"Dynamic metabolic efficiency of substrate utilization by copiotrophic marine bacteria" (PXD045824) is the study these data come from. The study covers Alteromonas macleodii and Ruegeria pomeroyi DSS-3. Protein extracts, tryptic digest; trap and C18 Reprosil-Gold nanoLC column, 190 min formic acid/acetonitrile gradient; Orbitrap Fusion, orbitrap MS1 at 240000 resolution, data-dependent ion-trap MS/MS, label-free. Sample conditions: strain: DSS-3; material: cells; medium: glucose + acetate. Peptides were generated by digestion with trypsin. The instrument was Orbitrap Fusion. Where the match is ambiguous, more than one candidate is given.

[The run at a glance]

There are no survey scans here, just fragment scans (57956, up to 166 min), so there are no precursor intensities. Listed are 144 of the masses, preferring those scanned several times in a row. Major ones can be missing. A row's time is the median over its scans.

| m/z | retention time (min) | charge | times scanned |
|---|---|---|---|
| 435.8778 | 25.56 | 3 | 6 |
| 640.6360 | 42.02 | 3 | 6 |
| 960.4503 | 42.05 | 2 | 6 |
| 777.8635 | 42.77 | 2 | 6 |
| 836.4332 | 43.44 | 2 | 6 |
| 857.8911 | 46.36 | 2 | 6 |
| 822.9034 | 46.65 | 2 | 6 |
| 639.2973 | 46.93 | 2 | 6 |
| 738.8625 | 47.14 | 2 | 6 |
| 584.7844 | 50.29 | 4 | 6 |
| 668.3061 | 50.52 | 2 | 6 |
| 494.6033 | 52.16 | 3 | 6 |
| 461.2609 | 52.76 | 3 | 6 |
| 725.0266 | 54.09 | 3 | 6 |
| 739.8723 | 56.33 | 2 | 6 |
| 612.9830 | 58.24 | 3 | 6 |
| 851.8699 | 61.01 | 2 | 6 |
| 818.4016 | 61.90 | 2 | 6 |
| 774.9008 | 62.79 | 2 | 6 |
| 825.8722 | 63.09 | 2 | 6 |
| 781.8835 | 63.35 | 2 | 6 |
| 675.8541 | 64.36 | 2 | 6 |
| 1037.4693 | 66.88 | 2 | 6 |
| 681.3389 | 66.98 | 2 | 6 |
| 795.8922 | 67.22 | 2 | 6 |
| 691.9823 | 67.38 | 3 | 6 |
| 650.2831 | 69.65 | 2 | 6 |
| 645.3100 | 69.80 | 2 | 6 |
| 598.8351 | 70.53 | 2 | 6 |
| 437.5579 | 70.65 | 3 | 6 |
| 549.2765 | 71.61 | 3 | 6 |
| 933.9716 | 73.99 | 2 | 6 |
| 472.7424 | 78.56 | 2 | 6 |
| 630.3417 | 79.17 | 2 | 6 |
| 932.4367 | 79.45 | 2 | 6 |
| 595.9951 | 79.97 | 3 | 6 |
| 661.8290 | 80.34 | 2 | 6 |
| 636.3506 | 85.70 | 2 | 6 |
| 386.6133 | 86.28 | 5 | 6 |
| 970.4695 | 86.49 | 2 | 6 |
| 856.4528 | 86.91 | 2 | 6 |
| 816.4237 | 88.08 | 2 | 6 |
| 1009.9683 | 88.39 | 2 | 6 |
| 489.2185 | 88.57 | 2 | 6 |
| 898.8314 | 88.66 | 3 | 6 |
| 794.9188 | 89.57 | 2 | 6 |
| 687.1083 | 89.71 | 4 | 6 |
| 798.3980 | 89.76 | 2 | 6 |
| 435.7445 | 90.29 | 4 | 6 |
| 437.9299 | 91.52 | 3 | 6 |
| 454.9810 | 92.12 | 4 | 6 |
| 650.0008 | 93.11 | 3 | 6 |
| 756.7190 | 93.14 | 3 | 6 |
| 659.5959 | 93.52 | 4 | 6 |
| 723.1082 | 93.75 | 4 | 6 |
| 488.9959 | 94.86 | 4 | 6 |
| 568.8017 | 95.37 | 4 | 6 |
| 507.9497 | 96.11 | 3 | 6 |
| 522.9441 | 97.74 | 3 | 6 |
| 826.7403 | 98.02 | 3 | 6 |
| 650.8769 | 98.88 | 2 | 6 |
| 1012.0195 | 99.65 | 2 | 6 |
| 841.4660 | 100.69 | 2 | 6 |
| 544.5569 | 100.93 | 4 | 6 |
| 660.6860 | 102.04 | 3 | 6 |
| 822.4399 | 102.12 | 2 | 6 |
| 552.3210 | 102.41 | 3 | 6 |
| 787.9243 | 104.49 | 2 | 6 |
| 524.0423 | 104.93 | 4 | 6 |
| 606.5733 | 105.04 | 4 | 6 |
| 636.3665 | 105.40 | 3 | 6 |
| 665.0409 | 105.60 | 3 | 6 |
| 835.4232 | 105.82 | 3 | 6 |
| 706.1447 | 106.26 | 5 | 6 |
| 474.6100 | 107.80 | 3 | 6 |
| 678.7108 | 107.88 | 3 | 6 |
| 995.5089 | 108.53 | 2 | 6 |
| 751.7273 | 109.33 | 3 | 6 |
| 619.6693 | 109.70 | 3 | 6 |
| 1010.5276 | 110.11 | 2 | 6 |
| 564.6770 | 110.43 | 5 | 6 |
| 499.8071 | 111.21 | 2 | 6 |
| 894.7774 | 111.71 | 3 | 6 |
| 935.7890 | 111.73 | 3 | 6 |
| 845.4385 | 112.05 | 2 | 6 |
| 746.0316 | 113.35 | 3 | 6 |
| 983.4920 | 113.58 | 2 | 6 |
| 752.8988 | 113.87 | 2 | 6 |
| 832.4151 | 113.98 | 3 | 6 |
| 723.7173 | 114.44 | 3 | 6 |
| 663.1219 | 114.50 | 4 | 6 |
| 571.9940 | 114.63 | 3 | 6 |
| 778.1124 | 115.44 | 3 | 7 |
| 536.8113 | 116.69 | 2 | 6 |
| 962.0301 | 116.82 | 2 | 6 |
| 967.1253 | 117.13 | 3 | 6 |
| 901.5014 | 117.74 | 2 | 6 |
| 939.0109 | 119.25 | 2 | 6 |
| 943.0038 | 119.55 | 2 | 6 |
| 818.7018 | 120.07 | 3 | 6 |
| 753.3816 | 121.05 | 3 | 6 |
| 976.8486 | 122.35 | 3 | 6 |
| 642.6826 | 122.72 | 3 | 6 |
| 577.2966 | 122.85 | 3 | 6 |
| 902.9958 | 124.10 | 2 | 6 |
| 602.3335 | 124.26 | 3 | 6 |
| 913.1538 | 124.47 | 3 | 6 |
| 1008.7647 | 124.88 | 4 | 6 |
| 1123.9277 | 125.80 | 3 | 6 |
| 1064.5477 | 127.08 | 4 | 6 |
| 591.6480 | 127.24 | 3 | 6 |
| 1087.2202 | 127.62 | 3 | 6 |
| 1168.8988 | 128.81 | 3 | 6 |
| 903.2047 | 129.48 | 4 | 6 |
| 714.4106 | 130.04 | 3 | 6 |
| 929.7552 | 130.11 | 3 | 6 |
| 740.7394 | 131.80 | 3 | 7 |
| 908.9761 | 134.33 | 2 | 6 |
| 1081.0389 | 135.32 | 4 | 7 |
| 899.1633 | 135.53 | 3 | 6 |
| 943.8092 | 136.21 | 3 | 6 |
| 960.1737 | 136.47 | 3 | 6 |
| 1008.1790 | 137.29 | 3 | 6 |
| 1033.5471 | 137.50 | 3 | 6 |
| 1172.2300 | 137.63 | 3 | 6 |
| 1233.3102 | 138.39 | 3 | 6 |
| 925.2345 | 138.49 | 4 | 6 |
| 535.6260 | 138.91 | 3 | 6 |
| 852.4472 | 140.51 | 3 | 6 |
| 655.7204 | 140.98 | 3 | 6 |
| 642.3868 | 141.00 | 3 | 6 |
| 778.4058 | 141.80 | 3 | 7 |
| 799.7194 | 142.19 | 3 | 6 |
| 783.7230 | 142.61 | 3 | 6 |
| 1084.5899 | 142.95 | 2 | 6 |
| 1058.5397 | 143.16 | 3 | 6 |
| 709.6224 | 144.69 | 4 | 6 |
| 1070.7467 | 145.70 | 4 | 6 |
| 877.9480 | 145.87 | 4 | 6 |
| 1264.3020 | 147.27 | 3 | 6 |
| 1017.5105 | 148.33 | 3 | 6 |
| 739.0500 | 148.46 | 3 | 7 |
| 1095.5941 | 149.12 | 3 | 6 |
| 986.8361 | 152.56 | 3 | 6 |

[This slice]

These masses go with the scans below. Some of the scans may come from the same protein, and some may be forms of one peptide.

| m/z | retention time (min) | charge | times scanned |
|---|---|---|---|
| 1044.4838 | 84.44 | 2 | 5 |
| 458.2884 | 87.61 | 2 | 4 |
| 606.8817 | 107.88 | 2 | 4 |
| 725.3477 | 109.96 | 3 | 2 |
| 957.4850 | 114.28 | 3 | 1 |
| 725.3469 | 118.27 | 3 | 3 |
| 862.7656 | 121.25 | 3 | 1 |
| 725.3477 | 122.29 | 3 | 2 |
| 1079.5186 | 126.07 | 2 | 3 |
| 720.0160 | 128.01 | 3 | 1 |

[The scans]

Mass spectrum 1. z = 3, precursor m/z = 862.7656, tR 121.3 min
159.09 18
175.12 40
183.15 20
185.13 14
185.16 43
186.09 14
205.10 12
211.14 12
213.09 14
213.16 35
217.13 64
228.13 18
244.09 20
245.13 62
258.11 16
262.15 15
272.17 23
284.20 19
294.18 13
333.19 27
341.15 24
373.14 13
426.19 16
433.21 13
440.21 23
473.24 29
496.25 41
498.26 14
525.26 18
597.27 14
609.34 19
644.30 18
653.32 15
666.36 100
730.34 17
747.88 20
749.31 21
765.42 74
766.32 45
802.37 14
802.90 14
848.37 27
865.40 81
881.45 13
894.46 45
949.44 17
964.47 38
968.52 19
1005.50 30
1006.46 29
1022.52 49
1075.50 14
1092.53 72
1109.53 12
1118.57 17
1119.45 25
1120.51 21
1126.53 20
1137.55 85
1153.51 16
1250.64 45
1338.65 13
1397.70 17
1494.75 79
Peak annotations:
m/z 175.12: y1
m/z 213.09: int. PD
m/z 228.13: int. VQ
m/z 244.09: int. DQ
m/z 245.13: y2-NH3
m/z 258.11: int. QE
m/z 262.15: y2
m/z 333.19: y3
m/z 341.15: int. PDQ
m/z 373.14: int. DQE
m/z 440.21: b4
m/z 473.24: int. PFID
m/z 496.25: y4
m/z 525.26: int. PDNVV
m/z 609.34: y5
m/z 653.32: int. PDNVVQ
m/z 666.36: y6
m/z 730.34: int. PFIDQE
m/z 747.88: y13 2+
m/z 749.31: b7-NH3
m/z 765.42: y7
m/z 802.90: y14-H2O 2+
m/z 848.37: b8-NH3
m/z 865.40: b8
m/z 894.46: y8
m/z 964.47: b9
m/z 1005.50: y9-NH3
m/z 1022.52: y9
m/z 1075.50: b10-NH3
m/z 1092.53: b10
m/z 1137.55: y10
m/z 1250.64: y11
m/z 1397.70: y12
m/z 1494.75: y13
Top hit: VPDQPDNVVQPFIDQEVGLYASR
Match confidence: 99%
Source protein: Transcriptional regulator, LysR family (SPO3240, Q5LNG5)

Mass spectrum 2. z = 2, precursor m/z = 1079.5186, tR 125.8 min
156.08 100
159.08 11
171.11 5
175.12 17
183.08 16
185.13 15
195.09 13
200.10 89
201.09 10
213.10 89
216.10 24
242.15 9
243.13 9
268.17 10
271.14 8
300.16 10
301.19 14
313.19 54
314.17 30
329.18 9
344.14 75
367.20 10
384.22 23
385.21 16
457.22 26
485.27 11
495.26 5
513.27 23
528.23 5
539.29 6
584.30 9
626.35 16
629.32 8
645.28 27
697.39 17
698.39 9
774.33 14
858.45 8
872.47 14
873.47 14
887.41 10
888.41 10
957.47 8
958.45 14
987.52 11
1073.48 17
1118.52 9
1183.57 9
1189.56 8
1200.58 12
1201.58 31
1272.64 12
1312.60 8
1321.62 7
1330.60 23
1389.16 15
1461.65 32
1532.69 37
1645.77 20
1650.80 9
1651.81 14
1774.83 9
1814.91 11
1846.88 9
Peak annotations:
m/z 156.08: y1
m/z 183.08: b2-NH3
m/z 185.13: int. LA
m/z 195.09: y2-H2O
m/z 200.10: b2
m/z 201.09: int. AE
m/z 213.10: y2
m/z 242.15: int. QL
m/z 243.13: int. EL
m/z 300.16: int. DAL
m/z 313.19: b3
m/z 314.17: int. LAE
m/z 344.14: y3
m/z 367.20: b4-NH3
m/z 384.22: b4
m/z 385.21: int. AELA
m/z 457.22: y4
m/z 485.27: a5
m/z 495.26: b5-H2O
m/z 513.27: b5
m/z 626.35: b6
m/z 645.28: y6
m/z 697.39: b7
m/z 774.33: y7
m/z 887.41: y8
m/z 888.41: y8 iso1
m/z 957.47: b9
m/z 958.45: y9
m/z 1073.48: y10
m/z 1183.57: b11-NH3
m/z 1200.58: b11
m/z 1201.58: y11
m/z 1312.60: y12-H2O
m/z 1330.60: y12
m/z 1461.65: y13
m/z 1532.69: y14
m/z 1645.77: y15
m/z 1774.83: y16
m/z 1814.91: b17
Top hit: AQLAELAMEKDALEGMIMGH
Match confidence: 99%
Source protein: CBS domain protein (SPO2201, Q5LRC8)

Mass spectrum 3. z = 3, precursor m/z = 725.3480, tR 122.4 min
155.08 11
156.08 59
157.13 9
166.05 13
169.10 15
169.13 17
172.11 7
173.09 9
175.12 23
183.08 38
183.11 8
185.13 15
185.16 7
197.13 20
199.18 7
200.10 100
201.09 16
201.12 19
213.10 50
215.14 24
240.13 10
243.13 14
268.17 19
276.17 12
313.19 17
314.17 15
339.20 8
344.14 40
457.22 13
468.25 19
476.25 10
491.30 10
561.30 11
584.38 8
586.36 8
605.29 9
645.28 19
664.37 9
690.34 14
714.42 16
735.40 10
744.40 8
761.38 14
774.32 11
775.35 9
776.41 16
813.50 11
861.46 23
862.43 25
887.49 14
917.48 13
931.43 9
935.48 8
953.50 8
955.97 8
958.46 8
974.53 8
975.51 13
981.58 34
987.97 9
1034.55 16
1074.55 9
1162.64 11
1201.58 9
Compared with scan 2, the neutral mass is about 16.00 Da heavier. Shared peaks include scan 2's b3, y1, y2, y3, y4, y6, y7 and y11.
Peak annotations:
m/z 156.08: y1
m/z 172.11: a2
m/z 183.08: b2-NH3
m/z 200.10: b2
m/z 213.10: y2
m/z 313.19: b3
m/z 314.17: int. LAE
m/z 344.14: y3
m/z 457.22: y4
m/z 645.28: y6
m/z 774.32: y7
m/z 931.43: y17 2+
m/z 955.97: y18-CH4SO 2+
m/z 987.97: y18 2+
m/z 1201.58: y11
Top hit: AQLAELAM[Oxidation]EKDALEGMIMGH
Match confidence: 99%
Source protein: CBS domain protein (SPO2201, Q5LRC8)

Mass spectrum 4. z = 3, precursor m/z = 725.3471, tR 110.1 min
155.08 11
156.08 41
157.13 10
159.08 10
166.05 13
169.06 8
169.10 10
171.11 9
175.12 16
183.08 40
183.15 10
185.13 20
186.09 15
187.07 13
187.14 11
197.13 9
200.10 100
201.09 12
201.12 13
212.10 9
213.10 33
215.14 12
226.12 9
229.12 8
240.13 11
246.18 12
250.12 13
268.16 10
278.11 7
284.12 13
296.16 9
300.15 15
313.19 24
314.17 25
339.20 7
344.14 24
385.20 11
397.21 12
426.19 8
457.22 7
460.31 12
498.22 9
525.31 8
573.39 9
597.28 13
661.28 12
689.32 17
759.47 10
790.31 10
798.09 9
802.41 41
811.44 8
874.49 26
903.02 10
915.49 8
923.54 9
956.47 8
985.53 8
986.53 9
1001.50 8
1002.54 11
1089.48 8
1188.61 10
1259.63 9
Same precursor as scan 3, but 12 min earlier. A modification may sit on another residue here, which would move the fragments between the two sites. The peaks in common include that scan's b2, b3, y1, y2, y3 and y4.
Peak annotations:
m/z 156.08: y1
m/z 183.08: b2-NH3
m/z 200.10: b2
m/z 213.10: y2
m/z 229.12: y4 2+
m/z 296.16: b3-NH3
m/z 300.15: int. DAL
m/z 313.19: b3
m/z 314.17: int. LAE
m/z 344.14: y3
m/z 457.22: y4
m/z 597.28: y6-CH4SO
m/z 661.28: y6
m/z 790.31: y7
m/z 1089.48: y10
Top hit: AQLAELAMEKDALEGM[Oxidation]IMGH
Match confidence: 90%
Source protein: CBS domain protein (SPO2201, Q5LRC8)
Looks chimeric with: NYKPADLLADAQDADLTIVK, charge 3, m/z 725.38; its peaks: y2 246.18, b2 278.11, y4 460.31, y5 573.39, b7 802.41, y8 874.49, b8 915.49, b9 986.53, y9 1002.54, y11 1188.61

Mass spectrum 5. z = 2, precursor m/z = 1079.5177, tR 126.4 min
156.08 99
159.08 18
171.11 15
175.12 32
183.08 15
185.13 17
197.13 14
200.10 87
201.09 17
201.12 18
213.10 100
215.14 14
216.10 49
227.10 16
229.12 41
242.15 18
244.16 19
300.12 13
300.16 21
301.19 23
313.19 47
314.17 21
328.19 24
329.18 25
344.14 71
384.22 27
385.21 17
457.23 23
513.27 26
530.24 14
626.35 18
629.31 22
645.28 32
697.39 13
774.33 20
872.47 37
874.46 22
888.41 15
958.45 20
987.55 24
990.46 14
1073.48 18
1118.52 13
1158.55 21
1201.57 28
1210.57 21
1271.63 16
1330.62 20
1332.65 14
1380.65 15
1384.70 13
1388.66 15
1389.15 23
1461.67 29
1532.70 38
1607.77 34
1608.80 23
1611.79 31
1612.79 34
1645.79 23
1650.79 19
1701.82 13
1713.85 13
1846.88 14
Same precursor as scan 2. Shared peaks include that scan's y7, y9, y10, y11, y12, y13, y14 and y15.
Peak annotations:
m/z 156.08: y1
m/z 183.08: b2-NH3
m/z 185.13: int. LA
m/z 200.10: b2
m/z 201.09: int. AE
m/z 213.10: y2
m/z 242.15: int. QL
m/z 300.16: int. DAL
m/z 313.19: b3
m/z 314.17: int. LAE
m/z 344.14: y3
m/z 384.22: b4
m/z 385.21: int. AELA
m/z 457.23: y4
m/z 513.27: b5
m/z 626.35: b6
m/z 645.28: y6
m/z 697.39: b7
m/z 774.33: y7
m/z 958.45: y9
m/z 1073.48: y10
m/z 1201.57: y11
m/z 1271.63: b12
m/z 1330.62: y12
m/z 1384.70: b13
m/z 1461.67: y13
m/z 1532.70: y14
m/z 1645.79: y15
m/z 1701.82: b16
Top hit: AQLAELAMEKDALEGMIMGH
Match confidence: 99%
Source protein: CBS domain protein (SPO2201, Q5LRC8)

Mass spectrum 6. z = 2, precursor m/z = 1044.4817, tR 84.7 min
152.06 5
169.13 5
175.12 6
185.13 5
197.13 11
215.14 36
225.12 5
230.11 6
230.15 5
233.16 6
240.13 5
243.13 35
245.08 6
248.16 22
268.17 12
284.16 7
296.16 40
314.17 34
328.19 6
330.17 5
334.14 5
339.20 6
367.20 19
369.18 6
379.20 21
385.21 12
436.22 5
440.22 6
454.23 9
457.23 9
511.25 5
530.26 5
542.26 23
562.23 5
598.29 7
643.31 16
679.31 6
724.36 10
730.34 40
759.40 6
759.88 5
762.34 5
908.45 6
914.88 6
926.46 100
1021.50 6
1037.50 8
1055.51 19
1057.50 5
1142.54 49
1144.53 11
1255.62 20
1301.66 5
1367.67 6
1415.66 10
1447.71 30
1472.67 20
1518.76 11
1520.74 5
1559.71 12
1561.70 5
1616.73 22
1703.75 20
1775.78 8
Peak annotations:
m/z 169.13: int. PV-CO
m/z 185.13: int. LA
m/z 197.13: int. PV
m/z 215.14: a2
m/z 225.12: b2-H2O
m/z 230.11: int. AAS
m/z 230.15: y2-H2O
m/z 243.13: b2
m/z 248.16: y2
m/z 284.16: int. PVS
m/z 296.16: b3-H2O
m/z 314.17: b3
m/z 330.17: int. LSE
m/z 367.20: b4-H2O
m/z 379.20: y3
m/z 385.21: b4
m/z 454.23: b5-H2O
m/z 511.25: b6-H2O
m/z 542.26: y4
m/z 598.29: b7-H2O
m/z 643.31: y5
m/z 679.31: int. PVSTYM
m/z 730.34: y6
m/z 908.45: y8-H2O
m/z 926.46: y8
m/z 1037.50: y9-H2O
m/z 1055.51: y9
m/z 1142.54: y10
m/z 1255.62: y11
m/z 1415.66: y12
m/z 1472.67: y13
m/z 1559.71: y14
m/z 1616.73: y15
m/z 1703.75: y16
Top hit: ELAASGSGC[Carbamidomethyl]LSEPVSTYMTK
Match confidence: 99%
Source protein: CBS domain protein (SPO2201, Q5LRC8)

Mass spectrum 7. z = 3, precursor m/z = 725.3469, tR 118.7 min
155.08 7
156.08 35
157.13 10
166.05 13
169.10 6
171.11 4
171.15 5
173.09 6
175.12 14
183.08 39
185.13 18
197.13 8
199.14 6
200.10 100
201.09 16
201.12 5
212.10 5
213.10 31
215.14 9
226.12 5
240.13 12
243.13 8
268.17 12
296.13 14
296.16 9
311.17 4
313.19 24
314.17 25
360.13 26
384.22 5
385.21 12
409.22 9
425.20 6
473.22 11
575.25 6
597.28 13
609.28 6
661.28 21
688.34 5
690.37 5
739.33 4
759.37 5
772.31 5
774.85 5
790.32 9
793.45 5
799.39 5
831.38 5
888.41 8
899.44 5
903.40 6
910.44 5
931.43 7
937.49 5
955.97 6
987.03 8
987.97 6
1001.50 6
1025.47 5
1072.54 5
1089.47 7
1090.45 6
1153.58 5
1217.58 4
The same precursor as scan 4, but 9 min later. A modification may sit on another residue here, which would move the fragments between the two sites. Shared peaks include that scan's b2, b3, y1, y2, y6, y7 and y10.
Peak annotations:
m/z 156.08: y1
m/z 157.13: int. LA-CO
m/z 173.09: int. AE-CO
m/z 183.08: b2-NH3
m/z 185.13: int. LA
m/z 200.10: b2
m/z 201.09: int. AE
m/z 213.10: y2
m/z 215.14: int. EL-CO
m/z 243.13: int. EL
m/z 296.13: y3-CH4SO
m/z 296.16: b3-NH3
m/z 313.19: b3
m/z 314.17: int. LAE
m/z 360.13: y3
m/z 384.22: b4
m/z 385.21: int. AELA
m/z 409.22: y4-CH4SO
m/z 473.22: y4
m/z 597.28: y6-CH4SO
m/z 609.28: y11 2+
m/z 661.28: y6
m/z 739.33: y13 2+
m/z 772.31: y7-H2O
m/z 774.85: y14 2+
m/z 790.32: y7
m/z 799.39: y15-CH4SO 2+
m/z 831.38: y15 2+
m/z 899.44: b17-NH3 2+
m/z 903.40: y8
m/z 931.43: y17 2+
m/z 955.97: y18-CH4SO 2+
m/z 987.97: y18 2+
m/z 1025.47: y10-CH4SO
m/z 1089.47: y10
m/z 1217.58: y11
Top hit: AQLAELAMEKDALEGMIM[Oxidation]GH
Match confidence: 99%
Source protein: CBS domain protein (SPO2201, Q5LRC8)

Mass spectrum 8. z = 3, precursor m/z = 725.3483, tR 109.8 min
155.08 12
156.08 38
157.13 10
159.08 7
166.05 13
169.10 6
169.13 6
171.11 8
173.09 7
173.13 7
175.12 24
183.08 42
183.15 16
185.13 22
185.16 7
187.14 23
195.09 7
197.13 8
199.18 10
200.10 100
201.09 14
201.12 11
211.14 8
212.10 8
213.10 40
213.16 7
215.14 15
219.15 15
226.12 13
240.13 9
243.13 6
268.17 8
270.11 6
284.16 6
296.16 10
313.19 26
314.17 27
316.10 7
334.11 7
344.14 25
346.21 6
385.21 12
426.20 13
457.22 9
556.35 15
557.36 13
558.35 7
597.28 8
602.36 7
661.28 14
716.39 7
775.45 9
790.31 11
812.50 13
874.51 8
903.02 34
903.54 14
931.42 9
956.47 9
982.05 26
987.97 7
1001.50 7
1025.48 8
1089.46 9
Same precursor as scan 3, but 13 min earlier. A modification may sit on another residue here, which would move the fragments between the two sites. Recurring here: scan 3's b2, b3, y1, y2, y3, y4, y17 2+ and y18 2+.
Peak annotations:
m/z 156.08: y1
m/z 183.08: b2-NH3
m/z 195.09: y2-H2O
m/z 200.10: b2
m/z 213.10: y2
m/z 296.16: b3-NH3
m/z 313.19: b3
m/z 314.17: int. LAE
m/z 316.10: int. EGM[Oxidation]-H2O
m/z 334.11: int. EGM[Oxidation]
m/z 344.14: y3
m/z 385.21: int. AELA
m/z 457.22: y4
m/z 597.28: y6-CH4SO
m/z 661.28: y6
m/z 931.42: y17 2+
m/z 987.97: y18 2+
m/z 1089.46: y10
Top hit: AQLAELAMEKDALEGM[Oxidation]IMGH
Match confidence: 90%
Source protein: CBS domain protein (SPO2201, Q5LRC8)

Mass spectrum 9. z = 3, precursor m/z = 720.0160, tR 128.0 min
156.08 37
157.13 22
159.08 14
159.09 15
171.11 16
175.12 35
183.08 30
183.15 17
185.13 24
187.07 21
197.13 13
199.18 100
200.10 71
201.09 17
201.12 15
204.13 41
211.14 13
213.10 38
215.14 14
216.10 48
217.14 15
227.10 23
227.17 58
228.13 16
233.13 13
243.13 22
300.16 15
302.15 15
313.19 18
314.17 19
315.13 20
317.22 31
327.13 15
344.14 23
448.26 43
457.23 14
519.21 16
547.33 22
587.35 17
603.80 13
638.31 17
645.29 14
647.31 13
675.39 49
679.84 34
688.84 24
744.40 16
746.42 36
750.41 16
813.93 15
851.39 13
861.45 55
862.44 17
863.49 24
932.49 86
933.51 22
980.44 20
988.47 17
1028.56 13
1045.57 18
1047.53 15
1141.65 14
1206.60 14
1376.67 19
The same neutral mass as scan 2, in a different charge state, but 2 min later. Recurring here: that scan's b2, b3, y1, y2, y3, y4 and y6.
Peak annotations:
m/z 156.08: y1
m/z 183.08: b2-NH3
m/z 200.10: b2
m/z 213.10: y2
m/z 313.19: b3
m/z 344.14: y3
m/z 457.23: y4
m/z 645.29: y6
Top hit: AQLAELAMEKDALEGMIMGH
Match confidence: 90%
Source protein: CBS domain protein (SPO2201, Q5LRC8)

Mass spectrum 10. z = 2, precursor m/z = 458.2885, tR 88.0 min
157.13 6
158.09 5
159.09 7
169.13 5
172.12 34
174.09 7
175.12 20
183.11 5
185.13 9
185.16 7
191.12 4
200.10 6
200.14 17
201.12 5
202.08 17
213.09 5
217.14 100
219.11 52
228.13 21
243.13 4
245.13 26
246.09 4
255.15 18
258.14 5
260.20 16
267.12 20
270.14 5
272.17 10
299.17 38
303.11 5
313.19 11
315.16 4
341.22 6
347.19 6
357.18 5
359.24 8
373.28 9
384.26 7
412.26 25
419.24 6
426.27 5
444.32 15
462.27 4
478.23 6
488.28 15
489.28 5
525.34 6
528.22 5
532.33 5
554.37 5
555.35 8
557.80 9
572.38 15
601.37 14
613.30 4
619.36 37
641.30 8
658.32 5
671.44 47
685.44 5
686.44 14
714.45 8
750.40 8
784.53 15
Peak annotations:
m/z 217.14: a2
m/z 245.13: b2
m/z 260.20: y2
m/z 299.17: int. VQA
m/z 313.19: int. QAI
m/z 341.22: int. LVQ
m/z 373.28: y3
m/z 412.26: int. LVQA
m/z 426.27: int. QAIL
m/z 444.32: y4
m/z 555.35: y5-NH3
m/z 572.38: y5
m/z 671.44: y6
m/z 784.53: y7
Top hit: MLVQAILK
Match confidence: 99%
Source protein: CBS domain protein (SPO2201, Q5LRC8)

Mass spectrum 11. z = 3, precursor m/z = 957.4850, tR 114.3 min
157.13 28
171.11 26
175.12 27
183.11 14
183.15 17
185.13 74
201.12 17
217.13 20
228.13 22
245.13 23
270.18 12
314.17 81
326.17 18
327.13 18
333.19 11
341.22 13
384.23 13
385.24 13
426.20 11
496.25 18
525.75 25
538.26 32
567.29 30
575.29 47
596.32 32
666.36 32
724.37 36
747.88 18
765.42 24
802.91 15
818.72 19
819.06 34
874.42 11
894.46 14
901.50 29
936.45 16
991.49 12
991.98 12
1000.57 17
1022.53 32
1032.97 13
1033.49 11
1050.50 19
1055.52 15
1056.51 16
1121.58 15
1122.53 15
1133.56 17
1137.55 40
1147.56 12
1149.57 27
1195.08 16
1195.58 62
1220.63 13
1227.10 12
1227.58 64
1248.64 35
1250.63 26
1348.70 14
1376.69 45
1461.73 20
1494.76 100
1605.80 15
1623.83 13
Against scan 1, the neutral mass is about 284.16 Da heavier. The peaks in common include scan 1's y6, y7, y8, y9, y10, y11, y13 and y13 2+. Shifted by that mass: scan 1's b4 to 724.37 (b7 here), b8 to 1149.57 (b11 here), b9 to 1248.64 (b12 here), b10 to 1376.69 (b13 here).
Peak annotations:
m/z 171.11: int. GL
m/z 175.12: y1
m/z 217.13: int. PF-CO
m/z 228.13: int. VQ
m/z 245.13: int. PF
m/z 270.18: int. VGL
m/z 327.13: int. PDN
m/z 333.19: y3
m/z 384.23: b4
m/z 426.20: int. PDNV
m/z 496.25: y4
m/z 525.75: b10 2+
m/z 575.29: b11 2+
m/z 596.32: b6
m/z 666.36: y6
m/z 724.37: b7
m/z 747.88: y13 2+
m/z 765.42: y7
m/z 802.91: y14-H2O 2+
m/z 894.46: y8
m/z 936.45: b9
m/z 1022.53: y9
m/z 1050.50: b10
m/z 1121.58: a11
m/z 1137.55: y10
m/z 1149.57: b11
m/z 1195.58: y21 2+
m/z 1248.64: b12
m/z 1250.63: y11
m/z 1348.70: a13
m/z 1376.69: b13
m/z 1494.76: y13
m/z 1605.80: y14-NH3
Top hit: AGRVPDQPDNVVQPFIDQEVGLYASR
Match confidence: 99%
Source protein: Transcriptional regulator, LysR family (SPO3240, Q5LNG5)

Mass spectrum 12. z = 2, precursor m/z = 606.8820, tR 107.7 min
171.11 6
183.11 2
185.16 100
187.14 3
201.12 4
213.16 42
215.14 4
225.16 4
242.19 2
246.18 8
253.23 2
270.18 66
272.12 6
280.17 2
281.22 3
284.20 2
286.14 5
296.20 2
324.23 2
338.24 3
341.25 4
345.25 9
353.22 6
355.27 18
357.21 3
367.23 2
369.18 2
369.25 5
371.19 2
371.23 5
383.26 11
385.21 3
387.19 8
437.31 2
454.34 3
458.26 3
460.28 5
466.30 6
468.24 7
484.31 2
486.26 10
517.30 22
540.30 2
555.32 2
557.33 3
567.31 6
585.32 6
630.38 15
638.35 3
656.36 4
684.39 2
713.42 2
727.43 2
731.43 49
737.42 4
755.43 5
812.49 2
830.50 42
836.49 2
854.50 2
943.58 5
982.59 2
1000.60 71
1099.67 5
Peak annotations:
m/z 171.11: int. GL
m/z 183.11: int. VT-H2O
m/z 185.16: a2
m/z 187.14: int. TL-CO
m/z 201.12: int. VT
m/z 213.16: b2
m/z 215.14: int. TL
m/z 242.19: a3
m/z 246.18: y2
m/z 270.18: b3
m/z 272.12: int. GDV
m/z 286.14: int. LGD
m/z 345.25: y3
m/z 355.27: a4
m/z 357.21: y7-H2O 2+
m/z 369.25: int. VGLV
m/z 371.19: int. GDVV
m/z 371.23: int. GLVT
m/z 383.26: b4
m/z 385.21: int. LGDV
m/z 387.19: int. TLGD
m/z 460.28: y4
m/z 517.30: y5
m/z 630.38: y6
m/z 713.42: y7-H2O
m/z 731.43: y7
m/z 812.49: y8-H2O
m/z 830.50: y8
m/z 943.58: y9
m/z 982.59: y10-H2O
m/z 1000.60: y10
m/z 1099.67: y11
Top hit: LVGLVTLGDVVK
Match confidence: 99%
Source protein: CBS domain protein (SPO2201, Q5LRC8)

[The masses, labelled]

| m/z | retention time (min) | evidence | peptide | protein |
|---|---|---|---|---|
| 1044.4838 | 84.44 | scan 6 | ELAASGSGC[Carbamidomethyl]LSEPVSTYMTK | CBS domain protein (Q5LRC8) |
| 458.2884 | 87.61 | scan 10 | MLVQAILK | CBS domain protein (Q5LRC8) |
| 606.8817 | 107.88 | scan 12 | LVGLVTLGDVVK | CBS domain protein (Q5LRC8) |
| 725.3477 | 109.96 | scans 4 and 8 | AQLAELAMEKDALEGM[Oxidation]IMGH | CBS domain protein (Q5LRC8) |
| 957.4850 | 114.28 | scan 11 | AGRVPDQPDNVVQPFIDQEVGLYASR | Transcriptional regulator, LysR family (Q5LNG5) |
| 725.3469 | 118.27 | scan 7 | AQLAELAMEKDALEGMIM[Oxidation]GH | CBS domain protein (Q5LRC8) |
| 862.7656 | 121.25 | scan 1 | VPDQPDNVVQPFIDQEVGLYASR | Transcriptional regulator, LysR family (Q5LNG5) |
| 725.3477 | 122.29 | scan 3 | AQLAELAM[Oxidation]EKDALEGMIMGH | CBS domain protein (Q5LRC8) |
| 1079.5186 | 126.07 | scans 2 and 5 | AQLAELAMEKDALEGMIMGH | CBS domain protein (Q5LRC8) |
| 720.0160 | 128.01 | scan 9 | AQLAELAMEKDALEGMIMGH | CBS domain protein (Q5LRC8) |

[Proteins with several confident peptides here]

- Scans 1 and 11: 2 peptides of Transcriptional regulator, LysR family (SPO3240, Q5LNG5). These scans cover residues 144-169 of its 292 residues.
- Scans 2, 3, 4, 5, 6, 7, 8, 9, 10 and 12: 4 peptides of CBS domain protein (SPO2201, Q5LRC8). These scans cover residues 1-8, 60-79 and 113-144 of its 144 residues.